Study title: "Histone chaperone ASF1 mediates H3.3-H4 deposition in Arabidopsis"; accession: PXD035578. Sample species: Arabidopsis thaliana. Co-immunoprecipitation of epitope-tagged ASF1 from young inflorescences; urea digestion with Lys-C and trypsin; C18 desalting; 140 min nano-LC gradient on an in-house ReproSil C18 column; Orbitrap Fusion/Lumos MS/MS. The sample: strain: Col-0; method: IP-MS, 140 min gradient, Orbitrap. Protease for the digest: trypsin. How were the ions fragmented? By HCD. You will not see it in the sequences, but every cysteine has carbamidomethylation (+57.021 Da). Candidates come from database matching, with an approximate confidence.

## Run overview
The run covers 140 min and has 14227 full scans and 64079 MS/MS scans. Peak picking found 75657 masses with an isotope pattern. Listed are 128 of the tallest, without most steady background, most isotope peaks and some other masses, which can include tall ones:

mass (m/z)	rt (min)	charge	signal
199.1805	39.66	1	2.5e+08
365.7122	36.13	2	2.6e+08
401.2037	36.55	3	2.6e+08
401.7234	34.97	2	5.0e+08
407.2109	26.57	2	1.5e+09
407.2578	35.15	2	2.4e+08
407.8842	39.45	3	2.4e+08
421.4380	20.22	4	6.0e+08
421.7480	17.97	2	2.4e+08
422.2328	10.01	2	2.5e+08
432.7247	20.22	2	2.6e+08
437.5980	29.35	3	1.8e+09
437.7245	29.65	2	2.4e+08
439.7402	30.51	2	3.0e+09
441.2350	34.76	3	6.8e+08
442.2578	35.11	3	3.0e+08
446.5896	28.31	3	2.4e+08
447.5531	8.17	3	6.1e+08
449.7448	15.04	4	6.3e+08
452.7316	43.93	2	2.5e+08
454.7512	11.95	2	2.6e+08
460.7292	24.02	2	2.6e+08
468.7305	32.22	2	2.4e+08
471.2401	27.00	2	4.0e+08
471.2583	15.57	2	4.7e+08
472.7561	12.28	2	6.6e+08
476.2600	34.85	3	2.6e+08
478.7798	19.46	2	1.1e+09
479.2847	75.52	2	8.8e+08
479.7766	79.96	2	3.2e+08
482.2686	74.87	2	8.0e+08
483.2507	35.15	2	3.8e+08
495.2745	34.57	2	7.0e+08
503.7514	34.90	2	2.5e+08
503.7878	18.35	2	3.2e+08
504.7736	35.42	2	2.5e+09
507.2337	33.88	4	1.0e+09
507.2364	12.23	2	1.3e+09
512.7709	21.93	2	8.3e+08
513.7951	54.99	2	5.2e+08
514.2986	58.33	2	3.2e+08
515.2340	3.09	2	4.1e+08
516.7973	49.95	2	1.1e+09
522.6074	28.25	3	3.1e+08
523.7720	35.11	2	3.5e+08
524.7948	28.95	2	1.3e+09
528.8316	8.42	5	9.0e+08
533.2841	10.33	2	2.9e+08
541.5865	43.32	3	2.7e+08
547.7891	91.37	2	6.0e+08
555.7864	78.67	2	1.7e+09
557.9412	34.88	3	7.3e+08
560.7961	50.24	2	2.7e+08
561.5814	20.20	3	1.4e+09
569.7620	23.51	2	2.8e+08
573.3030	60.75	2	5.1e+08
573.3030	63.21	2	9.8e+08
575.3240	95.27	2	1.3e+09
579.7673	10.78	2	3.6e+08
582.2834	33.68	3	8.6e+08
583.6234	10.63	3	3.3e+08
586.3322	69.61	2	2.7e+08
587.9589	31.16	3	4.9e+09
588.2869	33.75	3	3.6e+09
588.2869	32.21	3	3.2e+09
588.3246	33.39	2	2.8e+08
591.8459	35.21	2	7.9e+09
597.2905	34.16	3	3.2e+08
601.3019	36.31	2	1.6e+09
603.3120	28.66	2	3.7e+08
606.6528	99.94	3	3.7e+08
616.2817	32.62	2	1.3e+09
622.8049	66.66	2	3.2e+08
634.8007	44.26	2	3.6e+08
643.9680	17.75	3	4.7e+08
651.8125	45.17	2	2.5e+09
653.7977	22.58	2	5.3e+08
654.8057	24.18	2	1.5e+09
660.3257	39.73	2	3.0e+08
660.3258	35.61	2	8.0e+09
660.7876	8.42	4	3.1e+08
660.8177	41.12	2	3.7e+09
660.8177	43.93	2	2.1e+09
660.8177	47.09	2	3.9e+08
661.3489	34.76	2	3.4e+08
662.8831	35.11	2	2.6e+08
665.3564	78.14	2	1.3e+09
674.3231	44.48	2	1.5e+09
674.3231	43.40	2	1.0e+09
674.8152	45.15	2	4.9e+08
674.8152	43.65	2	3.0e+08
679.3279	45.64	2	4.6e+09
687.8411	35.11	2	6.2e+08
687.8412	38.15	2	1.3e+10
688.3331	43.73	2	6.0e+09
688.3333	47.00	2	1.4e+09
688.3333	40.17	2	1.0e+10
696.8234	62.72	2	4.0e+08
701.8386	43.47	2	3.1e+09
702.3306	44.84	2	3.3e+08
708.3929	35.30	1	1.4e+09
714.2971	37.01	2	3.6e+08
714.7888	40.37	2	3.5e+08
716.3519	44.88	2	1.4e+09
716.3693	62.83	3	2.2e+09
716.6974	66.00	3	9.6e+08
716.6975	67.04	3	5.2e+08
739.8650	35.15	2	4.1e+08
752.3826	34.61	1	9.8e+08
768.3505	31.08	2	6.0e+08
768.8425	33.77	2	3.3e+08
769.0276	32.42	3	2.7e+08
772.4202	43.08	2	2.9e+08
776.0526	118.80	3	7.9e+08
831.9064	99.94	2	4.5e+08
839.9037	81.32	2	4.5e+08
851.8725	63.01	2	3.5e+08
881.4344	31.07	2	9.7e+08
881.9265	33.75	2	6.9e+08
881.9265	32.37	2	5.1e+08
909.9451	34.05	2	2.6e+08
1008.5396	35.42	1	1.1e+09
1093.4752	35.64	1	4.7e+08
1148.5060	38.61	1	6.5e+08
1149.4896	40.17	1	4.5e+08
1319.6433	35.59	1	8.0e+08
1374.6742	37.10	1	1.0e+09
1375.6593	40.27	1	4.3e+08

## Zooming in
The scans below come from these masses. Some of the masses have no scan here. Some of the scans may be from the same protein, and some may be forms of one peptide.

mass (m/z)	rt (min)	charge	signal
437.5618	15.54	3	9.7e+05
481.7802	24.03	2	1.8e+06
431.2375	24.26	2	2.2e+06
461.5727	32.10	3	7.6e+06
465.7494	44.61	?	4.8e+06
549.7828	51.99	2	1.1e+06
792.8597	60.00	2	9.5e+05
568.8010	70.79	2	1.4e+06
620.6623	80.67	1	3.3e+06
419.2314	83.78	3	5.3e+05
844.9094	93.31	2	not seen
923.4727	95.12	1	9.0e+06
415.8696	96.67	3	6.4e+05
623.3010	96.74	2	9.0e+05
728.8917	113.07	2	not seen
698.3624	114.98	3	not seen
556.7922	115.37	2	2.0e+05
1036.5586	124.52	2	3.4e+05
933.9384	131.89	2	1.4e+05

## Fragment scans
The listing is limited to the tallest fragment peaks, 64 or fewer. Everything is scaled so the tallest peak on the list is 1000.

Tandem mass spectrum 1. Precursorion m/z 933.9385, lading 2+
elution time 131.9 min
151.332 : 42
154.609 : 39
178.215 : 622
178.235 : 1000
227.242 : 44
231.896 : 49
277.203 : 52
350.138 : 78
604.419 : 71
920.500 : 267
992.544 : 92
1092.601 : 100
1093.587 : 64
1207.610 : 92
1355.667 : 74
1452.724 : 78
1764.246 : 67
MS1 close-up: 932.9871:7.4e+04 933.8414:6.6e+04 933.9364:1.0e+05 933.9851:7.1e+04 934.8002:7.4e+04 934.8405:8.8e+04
ID: FSDYFDTAPIFSFPGR, 90%
Protein: Pre-mRNA-splicing factor ATP-dependent RNA helicase DEAH1 (ESP3, Q8VY00)
Peaks accounted for:
  920.500 y8
  1092.601 y10
  1207.610 y11
  350.138 b3

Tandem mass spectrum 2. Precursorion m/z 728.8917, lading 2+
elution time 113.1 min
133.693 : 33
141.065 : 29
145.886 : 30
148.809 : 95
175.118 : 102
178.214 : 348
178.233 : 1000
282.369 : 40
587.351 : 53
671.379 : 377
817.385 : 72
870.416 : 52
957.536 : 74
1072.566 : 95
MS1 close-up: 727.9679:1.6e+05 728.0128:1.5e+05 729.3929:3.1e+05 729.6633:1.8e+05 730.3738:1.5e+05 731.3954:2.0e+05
ID: DIRDQLEGLLER, 90%
Protein: Pre-mRNA-splicing factor ATP-dependent RNA helicase DEAH1 (ESP3, Q8VY00) (or a close relative)
Peaks accounted for:
  175.118 y1
  587.351 y5
  957.536 y8
  1072.566 y9
  671.379 y11^2+

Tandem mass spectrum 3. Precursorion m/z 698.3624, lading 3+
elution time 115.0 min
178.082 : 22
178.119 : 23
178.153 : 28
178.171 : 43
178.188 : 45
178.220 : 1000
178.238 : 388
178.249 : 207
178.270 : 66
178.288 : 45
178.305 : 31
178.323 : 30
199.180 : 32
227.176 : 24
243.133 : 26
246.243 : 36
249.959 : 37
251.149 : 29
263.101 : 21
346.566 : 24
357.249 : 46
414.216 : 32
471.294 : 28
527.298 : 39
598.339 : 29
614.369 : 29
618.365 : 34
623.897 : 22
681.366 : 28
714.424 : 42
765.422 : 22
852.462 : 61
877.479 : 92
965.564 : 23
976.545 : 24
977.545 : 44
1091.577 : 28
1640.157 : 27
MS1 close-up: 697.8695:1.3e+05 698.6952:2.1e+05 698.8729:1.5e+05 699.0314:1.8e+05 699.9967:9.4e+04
ID: HLYIATNEGELSFFNPLK, 90%
Protein: O-fucosyltransferase family protein (AN1_LOCUS7477, A0A654ERU4)
Peaks accounted for:
  357.249 y3
  471.294 y4
  618.365 y5
  765.422 y6
  852.462 y7
  965.564 y8
  251.149 b2
  414.216 b3
  527.298 b4
  598.339 b5
  681.366 b6-H2O

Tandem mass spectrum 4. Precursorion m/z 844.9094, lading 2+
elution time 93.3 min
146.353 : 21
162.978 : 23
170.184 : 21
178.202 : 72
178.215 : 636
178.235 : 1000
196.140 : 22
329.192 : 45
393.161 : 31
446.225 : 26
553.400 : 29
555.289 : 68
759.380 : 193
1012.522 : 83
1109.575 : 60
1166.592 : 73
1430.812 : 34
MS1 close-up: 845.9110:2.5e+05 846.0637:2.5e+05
ID: FDPYGPPGVPGFEPGR, 90%
Protein: Probable proteasome inhibitor (At3g53970, Q9M330)
Peaks accounted for:
  329.192 y3
  759.380 y7
  1012.522 y10
  1109.575 y11
  555.289 y11^2+
  1166.592 y12

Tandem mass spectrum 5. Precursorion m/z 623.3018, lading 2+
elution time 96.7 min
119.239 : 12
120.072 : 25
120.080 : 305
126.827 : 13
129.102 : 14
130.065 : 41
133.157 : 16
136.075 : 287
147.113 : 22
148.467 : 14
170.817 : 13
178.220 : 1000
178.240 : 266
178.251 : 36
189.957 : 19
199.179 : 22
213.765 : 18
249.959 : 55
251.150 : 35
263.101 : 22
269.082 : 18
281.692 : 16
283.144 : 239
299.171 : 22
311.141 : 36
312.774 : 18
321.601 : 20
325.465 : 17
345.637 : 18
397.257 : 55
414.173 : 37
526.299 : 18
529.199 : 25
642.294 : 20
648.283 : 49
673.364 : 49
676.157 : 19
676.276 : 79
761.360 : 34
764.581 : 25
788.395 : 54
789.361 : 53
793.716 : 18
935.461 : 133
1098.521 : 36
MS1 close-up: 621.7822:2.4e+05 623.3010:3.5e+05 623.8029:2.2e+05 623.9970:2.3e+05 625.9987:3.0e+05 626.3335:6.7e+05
ID: FYFDFEHLK, 99%
Protein: O-fucosyltransferase family protein (AN1_LOCUS7477, A0A654ERU4)
Peaks accounted for:
  147.113 y1
  397.257 y3
  526.299 y4
  673.364 y5
  788.395 y6
  935.461 y7
  1098.521 y8
  311.141 b2
  129.102 y1-H2O
  283.144 a2
  120.080 imm(F)
  136.075 imm(Y)

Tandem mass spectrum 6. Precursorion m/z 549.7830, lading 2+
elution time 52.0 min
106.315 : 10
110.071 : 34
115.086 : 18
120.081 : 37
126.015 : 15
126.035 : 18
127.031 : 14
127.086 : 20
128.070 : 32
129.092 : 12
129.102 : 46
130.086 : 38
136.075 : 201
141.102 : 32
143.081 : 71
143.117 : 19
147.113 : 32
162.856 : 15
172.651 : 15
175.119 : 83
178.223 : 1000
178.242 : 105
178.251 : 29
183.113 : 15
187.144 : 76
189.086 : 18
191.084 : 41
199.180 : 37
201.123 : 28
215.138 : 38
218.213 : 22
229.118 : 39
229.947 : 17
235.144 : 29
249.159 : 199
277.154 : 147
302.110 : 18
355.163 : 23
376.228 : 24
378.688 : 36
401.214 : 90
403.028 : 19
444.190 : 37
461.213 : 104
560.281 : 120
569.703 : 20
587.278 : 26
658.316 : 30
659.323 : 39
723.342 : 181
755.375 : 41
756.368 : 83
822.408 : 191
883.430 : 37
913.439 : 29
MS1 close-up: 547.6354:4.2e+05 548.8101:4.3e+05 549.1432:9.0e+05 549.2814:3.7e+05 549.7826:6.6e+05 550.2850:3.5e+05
ID: YLVYVGGGDR, 85%
Protein: O-fucosyltransferase family protein (AN1_LOCUS7477, A0A654ERU4)
Peaks accounted for:
  175.119 y1
  461.213 y5
  560.281 y6
  723.342 y7
  822.408 y8
  277.154 b2
  376.228 b3
  444.190 y5-NH3
  249.159 a2
  136.075 imm(Y)

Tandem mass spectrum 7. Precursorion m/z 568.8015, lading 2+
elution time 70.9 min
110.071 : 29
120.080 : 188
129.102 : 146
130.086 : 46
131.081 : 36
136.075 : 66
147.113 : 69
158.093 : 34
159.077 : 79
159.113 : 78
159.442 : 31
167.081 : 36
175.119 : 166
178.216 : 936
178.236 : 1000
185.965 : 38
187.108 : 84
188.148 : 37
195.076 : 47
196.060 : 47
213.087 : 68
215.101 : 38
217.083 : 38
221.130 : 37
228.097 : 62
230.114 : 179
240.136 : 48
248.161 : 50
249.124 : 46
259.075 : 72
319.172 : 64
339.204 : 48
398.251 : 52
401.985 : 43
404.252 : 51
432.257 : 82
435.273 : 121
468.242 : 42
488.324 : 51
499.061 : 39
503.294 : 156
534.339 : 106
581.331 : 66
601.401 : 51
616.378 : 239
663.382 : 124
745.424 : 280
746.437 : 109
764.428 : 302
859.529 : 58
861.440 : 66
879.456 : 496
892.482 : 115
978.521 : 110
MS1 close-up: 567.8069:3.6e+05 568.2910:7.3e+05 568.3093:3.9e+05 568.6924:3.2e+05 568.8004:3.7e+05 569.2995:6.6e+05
ID: ASVDTEVFLR, 99%
Protein: O-fucosyltransferase family protein (AN1_LOCUS7477, A0A654ERU4)
Peaks accounted for:
  175.119 y1
  435.273 y3
  534.339 y4
  663.382 y5
  764.428 y6
  879.456 y7
  978.521 y8
  159.077 b2
  158.093 y1-NH3
  861.440 y7-H2O
  240.136 b3-H2O
  131.081 a2
  120.080 imm(F)
Probable co-eluting peptide: GSTFELAIGSR, 2+, precursor 569.30. Ions: y3 319.172, y4 432.257, y5 503.294, y6 616.378, y7 745.424, y8 892.482

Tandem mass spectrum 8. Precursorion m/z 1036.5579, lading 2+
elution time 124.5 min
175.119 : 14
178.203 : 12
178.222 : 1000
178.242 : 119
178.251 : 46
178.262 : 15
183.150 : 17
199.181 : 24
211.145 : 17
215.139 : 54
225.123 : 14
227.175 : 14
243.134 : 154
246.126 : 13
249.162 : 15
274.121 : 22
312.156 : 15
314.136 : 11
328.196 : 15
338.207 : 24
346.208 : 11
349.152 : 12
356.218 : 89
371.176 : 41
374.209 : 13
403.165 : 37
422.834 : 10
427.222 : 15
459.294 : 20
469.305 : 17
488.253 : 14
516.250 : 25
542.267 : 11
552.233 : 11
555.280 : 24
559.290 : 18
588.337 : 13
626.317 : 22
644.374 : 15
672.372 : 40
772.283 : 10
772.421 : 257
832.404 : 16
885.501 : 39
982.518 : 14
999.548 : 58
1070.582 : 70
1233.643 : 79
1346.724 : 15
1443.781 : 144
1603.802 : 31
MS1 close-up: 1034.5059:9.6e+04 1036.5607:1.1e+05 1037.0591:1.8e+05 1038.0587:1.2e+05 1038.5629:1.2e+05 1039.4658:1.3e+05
ID: ELIICPIYANLPSELQAK, 99%
Protein: Pre-mRNA-splicing factor ATP-dependent RNA helicase DEAH1 (ESP3, Q8VY00) (or a close relative)
Peaks accounted for:
  346.208 y3
  459.294 y4
  588.337 y5
  772.421 y7
  885.501 y8
  999.548 y9
  1070.582 y10
  1233.643 y11
  1346.724 y12
  1443.781 y13
  1603.802 y14
  243.134 b2
  356.218 b3
  469.305 b4
  328.196 y3-H2O
  982.518 y9-NH3
  225.123 b2-H2O
  338.207 b3-H2O
  215.139 a2
  314.136 internal PSE
  349.152 internal YAN
  371.176 internal ICP
  374.209 internal PIY
  427.222 internal LPSE
  555.280 internal PSELQ
  559.290 internal PIYAN
  626.317 internal PSELQA
  672.372 internal PIYANL

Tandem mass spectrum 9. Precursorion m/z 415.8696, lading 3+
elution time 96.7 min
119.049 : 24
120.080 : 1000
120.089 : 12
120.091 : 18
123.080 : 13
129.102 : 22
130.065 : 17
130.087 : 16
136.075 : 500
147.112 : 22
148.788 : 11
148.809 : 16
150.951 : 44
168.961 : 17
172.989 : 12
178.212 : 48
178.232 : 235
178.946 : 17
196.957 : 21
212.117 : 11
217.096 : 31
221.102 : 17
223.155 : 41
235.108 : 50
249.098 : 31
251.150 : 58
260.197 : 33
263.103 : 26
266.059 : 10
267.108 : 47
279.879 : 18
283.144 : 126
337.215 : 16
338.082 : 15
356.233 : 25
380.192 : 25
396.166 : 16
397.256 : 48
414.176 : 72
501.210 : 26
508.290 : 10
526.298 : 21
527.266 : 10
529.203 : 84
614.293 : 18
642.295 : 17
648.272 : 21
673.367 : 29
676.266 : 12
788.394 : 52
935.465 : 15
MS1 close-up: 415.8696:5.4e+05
The same neutral mass as scan 5, in a different charge state and at about the same time. Shared peaks include scan 5's y1, y3, y4, y5, y6 and y7.
ID: FYFDFEHLK, 99%
Protein: O-fucosyltransferase family protein (AN1_LOCUS7477, A0A654ERU4)
Peaks accounted for:
  147.112 y1
  260.197 y2
  397.256 y3
  526.298 y4
  673.367 y5
  788.394 y6
  935.465 y7
  129.102 y1-H2O
  130.087 y1-NH3
  508.290 y4-H2O
  283.144 a2
  223.155 internal HL-CO
  235.108 internal FD-CO
  249.098 internal EH-H2O
  251.150 internal HL
  263.103 internal FD
  267.108 internal EH
  380.192 internal EHL
  396.166 internal FEH-H2O
  414.176 internal FEH
  529.203 internal DFEH
  120.080 imm(F)
  136.075 imm(Y)

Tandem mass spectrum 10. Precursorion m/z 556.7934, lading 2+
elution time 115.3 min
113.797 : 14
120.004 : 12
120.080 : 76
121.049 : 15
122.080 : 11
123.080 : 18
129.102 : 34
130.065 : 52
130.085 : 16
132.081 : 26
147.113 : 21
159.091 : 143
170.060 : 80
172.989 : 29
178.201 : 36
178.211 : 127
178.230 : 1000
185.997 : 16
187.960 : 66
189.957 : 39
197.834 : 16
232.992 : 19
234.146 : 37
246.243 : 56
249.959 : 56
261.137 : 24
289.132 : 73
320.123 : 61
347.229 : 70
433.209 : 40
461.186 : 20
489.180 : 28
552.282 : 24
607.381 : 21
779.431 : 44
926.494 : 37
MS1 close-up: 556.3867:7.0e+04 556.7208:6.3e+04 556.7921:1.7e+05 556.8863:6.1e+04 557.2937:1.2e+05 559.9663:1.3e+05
ID: WFGDFILSK, 99%
Protein: Polycomb group protein FERTILIZATION-INDEPENDENT ENDOSPERM (FIE, Q9LT47)
Peaks accounted for:
  147.113 y1
  234.146 y2
  347.229 y3
  607.381 y5
  779.431 y7
  926.494 y8
  129.102 y1-H2O
  130.085 y1-NH3
  120.080 imm(F)
  159.091 imm(W)

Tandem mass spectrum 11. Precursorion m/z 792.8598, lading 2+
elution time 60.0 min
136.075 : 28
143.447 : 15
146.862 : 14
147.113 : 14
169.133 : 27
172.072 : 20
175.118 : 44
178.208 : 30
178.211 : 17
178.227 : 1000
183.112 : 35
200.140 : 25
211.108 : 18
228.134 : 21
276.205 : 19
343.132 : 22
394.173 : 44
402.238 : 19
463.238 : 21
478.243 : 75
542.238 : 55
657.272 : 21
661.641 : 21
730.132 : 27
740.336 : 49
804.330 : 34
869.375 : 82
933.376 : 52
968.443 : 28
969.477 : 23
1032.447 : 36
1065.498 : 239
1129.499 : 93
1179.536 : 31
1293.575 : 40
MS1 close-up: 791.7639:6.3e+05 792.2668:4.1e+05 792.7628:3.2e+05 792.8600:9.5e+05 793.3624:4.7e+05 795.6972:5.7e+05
ID: LNGGNPVEFDGYM[Oxidation]R, 99%
Protein: O-fucosyltransferase family protein (AN1_LOCUS7477, A0A654ERU4)
Peaks accounted for:
  175.118 y1
  542.238 y4
  657.272 y5
  804.330 y6
  933.376 y7
  1032.447 y8
  1129.499 y9
  228.134 b2
  478.243 y4-CH4SO
  740.336 y6-CH4SO
  869.375 y7-CH4SO
  968.443 y8-CH4SO
  1065.498 y9-CH4SO
  1179.536 y10-CH4SO
  211.108 b2-NH3
  200.140 a2
  136.075 imm(Y)

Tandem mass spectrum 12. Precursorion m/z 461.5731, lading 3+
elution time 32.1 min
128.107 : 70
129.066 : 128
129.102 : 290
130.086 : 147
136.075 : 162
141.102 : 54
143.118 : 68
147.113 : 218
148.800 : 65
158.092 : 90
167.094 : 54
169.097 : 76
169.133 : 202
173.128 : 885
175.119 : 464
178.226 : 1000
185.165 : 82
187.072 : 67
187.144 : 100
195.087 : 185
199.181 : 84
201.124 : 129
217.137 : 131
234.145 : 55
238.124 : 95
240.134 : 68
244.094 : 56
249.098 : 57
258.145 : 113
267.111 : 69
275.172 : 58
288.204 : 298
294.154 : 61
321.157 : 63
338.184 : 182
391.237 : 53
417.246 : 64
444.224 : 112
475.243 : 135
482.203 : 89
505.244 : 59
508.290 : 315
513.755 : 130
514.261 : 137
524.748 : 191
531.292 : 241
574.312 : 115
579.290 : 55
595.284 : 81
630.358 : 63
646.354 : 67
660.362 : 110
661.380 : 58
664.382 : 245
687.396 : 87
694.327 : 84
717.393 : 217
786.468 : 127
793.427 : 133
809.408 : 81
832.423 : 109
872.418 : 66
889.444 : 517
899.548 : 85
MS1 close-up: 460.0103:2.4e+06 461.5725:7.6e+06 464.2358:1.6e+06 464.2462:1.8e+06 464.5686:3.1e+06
ID: SLVGHGDSVNEIR, 99%
Protein: Polycomb group protein FERTILIZATION-INDEPENDENT ENDOSPERM (FIE, Q9LT47)
Peaks accounted for:
  175.119 y1
  288.204 y2
  417.246 y3
  531.292 y4
  630.358 y5
  717.393 y6
  832.423 y7
  889.444 y8
  513.755 y9^2+
  201.124 b2
  158.092 y1-NH3
  514.261 y4-NH3
  872.418 y8-NH3
  505.244 y9-NH3^2+
  173.128 a2

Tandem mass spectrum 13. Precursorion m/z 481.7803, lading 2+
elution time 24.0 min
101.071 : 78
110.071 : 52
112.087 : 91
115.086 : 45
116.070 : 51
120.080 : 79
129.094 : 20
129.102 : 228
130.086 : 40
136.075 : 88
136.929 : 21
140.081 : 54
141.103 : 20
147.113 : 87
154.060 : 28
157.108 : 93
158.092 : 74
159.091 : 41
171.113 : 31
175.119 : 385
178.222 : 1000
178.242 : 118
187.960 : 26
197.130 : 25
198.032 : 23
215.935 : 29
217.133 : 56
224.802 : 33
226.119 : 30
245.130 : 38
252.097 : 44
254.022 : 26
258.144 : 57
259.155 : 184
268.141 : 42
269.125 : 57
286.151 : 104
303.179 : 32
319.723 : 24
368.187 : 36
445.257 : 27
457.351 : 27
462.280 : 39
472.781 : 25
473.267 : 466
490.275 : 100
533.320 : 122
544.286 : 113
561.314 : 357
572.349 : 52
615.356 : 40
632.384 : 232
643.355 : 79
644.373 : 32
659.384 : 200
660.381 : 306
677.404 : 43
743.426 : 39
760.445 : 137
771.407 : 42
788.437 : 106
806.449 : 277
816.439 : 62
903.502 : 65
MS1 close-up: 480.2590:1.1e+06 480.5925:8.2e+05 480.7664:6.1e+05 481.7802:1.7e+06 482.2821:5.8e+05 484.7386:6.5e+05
ID: RFSVAVQR, 99%
Protein: Pre-mRNA-splicing factor ATP-dependent RNA helicase DEAH1 (ESP3, Q8VY00)
Peaks accounted for:
  175.119 y1
  303.179 y2
  572.349 y5
  659.384 y6
  806.449 y7
  490.275 b4
  561.314 b5
  660.381 b6
  788.437 b7
  157.108 y1-H2O
  158.092 y1-NH3
  286.151 y2-NH3
  544.286 b5-NH3
  643.355 b6-NH3
  771.407 b7-NH3
  462.280 a4
  533.320 a5
  632.384 a6
  760.445 a7
  473.267 precursor-NH3^2+
  171.113 internal VA
  258.144 internal SVA
  101.071 imm(Q)
  112.087 imm(R-NH3)
  120.080 imm(F)

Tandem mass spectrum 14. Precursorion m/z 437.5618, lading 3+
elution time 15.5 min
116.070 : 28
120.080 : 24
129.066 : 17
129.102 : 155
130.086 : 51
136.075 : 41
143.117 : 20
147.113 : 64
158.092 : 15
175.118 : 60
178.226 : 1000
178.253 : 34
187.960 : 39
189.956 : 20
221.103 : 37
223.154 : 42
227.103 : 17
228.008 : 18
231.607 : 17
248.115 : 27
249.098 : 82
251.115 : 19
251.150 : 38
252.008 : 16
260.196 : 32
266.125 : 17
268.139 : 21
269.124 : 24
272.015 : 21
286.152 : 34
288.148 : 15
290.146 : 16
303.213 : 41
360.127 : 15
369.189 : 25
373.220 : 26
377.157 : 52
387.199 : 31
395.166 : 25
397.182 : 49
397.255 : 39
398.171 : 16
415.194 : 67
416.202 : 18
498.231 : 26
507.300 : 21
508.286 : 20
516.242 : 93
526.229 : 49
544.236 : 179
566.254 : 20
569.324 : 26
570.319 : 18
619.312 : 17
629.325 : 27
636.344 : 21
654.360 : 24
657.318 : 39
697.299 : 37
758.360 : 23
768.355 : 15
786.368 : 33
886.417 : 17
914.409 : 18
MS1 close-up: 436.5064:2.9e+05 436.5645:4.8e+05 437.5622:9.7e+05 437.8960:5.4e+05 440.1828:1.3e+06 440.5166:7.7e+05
ID: EREELEQHLK, 99%
Protein: Pre-mRNA-splicing factor ATP-dependent RNA helicase DEAH1 (ESP3, Q8VY00)
Peaks accounted for:
  147.113 y1
  260.196 y2
  397.255 y3
  654.360 y5
  286.152 b2
  415.194 b3
  544.236 b4
  657.318 b5
  786.368 b6
  914.409 b7
  129.102 y1-H2O
  130.086 y1-NH3
  507.300 y4-H2O
  508.286 y4-NH3
  636.344 y5-H2O
  268.139 b2-H2O
  269.124 b2-NH3
  397.182 b3-H2O
  398.171 b3-NH3
  526.229 b4-H2O
  768.355 b6-H2O
  387.199 a3
  516.242 a4
  629.325 a5
  377.157 internal EQH-H2O
  395.166 internal EQH

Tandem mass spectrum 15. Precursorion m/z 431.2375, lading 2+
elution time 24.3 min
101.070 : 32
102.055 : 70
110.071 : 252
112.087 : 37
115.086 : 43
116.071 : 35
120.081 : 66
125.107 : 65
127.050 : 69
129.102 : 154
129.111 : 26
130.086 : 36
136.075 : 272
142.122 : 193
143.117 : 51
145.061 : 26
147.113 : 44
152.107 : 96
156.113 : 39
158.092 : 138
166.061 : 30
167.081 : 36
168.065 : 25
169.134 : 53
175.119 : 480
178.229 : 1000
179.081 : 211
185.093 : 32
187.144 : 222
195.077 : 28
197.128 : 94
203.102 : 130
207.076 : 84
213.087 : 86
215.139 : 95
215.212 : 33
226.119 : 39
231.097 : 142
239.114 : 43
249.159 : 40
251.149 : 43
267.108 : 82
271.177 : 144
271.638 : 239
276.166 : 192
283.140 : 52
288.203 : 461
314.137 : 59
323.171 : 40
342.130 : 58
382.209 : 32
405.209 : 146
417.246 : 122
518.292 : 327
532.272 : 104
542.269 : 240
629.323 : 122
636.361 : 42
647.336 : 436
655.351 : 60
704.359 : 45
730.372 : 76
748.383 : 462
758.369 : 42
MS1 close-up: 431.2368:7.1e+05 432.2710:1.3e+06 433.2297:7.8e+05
ID: LTETELR, 95%
Protein: Pre-mRNA-splicing factor ATP-dependent RNA helicase DEAH1 (ESP3, Q8VY00) (or a close relative)
Peaks accounted for:
  175.119 y1
  288.203 y2
  417.246 y3
  518.292 y4
  647.336 y5
  748.383 y6
  215.139 b2
  158.092 y1-NH3
  271.177 y2-NH3
  629.323 y5-H2O
  730.372 y6-H2O
  197.128 b2-H2O
  187.144 a2
  102.055 imm(E)
  112.087 imm(R-NH3)

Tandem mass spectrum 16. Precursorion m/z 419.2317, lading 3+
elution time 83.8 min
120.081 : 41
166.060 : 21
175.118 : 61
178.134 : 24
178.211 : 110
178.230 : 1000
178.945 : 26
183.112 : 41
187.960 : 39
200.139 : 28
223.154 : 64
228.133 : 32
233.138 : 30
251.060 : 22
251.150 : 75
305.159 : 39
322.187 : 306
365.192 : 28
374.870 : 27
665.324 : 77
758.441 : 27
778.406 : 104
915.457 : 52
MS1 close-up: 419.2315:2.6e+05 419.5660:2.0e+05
ID: LNLHLVEDFR, 99%
Protein: O-fucosyltransferase family protein (AN1_LOCUS7477, A0A654ERU4)
Peaks accounted for:
  175.118 y1
  322.187 y2
  665.324 y5
  778.406 y6
  915.457 y7
  228.133 b2
  305.159 y2-NH3
  200.139 a2
  365.192 internal NLH
  120.081 imm(F)

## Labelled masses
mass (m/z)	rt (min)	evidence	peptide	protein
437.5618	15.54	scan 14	EREELEQHLK	ESP3
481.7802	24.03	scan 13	RFSVAVQR	ESP3
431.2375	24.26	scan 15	LTETELR	ESP3 (or a close relative)
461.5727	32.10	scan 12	SLVGHGDSVNEIR	FIE
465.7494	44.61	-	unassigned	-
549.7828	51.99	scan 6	YLVYVGGGDR	O-fucosyltransferase family protein (A0A654ERU4)
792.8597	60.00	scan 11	LNGGNPVEFDGYM[Oxidation]R	O-fucosyltransferase family protein (A0A654ERU4)
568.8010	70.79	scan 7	ASVDTEVFLR	O-fucosyltransferase family protein (A0A654ERU4)
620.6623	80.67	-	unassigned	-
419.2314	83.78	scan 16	LNLHLVEDFR	O-fucosyltransferase family protein (A0A654ERU4)
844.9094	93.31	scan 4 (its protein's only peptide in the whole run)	FDPYGPPGVPGFEPGR	At3g53970 (rests on one peptide)
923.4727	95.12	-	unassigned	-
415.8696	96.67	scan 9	FYFDFEHLK	O-fucosyltransferase family protein (A0A654ERU4)
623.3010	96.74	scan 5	FYFDFEHLK	O-fucosyltransferase family protein (A0A654ERU4)
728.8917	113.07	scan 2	DIRDQLEGLLER	ESP3 (or a close relative)
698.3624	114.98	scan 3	HLYIATNEGELSFFNPLK	O-fucosyltransferase family protein (A0A654ERU4)
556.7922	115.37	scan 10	WFGDFILSK	FIE
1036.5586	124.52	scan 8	ELIICPIYANLPSELQAK	ESP3 (or a close relative)
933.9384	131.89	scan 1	FSDYFDTAPIFSFPGR	ESP3

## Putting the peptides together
- Scans 1, 2, 8, 13, 14 and 15: 6 peptides of Pre-mRNA-splicing factor ATP-dependent RNA helicase DEAH1 (ESP3, Q8VY00). These scans cover residues 174-183, 257-263, 305-312, 564-579, 645-662 and 918-929 of its 1044 residues. 3 of the peptides could also come from a close relative.
- Scans 3, 5, 6, 7, 9, 11 and 16: 6 peptides of O-fucosyltransferase family protein (AN1_LOCUS7477, A0A654ERU4). These scans cover residues 261-270, 321-329, 355-364, 473-490 and 518-541 of its 568 residues.
- Scans 10 and 12: 2 peptides of Polycomb group protein FERTILIZATION-INDEPENDENT ENDOSPERM (FIE, Q9LT47). These scans cover residues 123-135 and 248-256 of its 369 residues.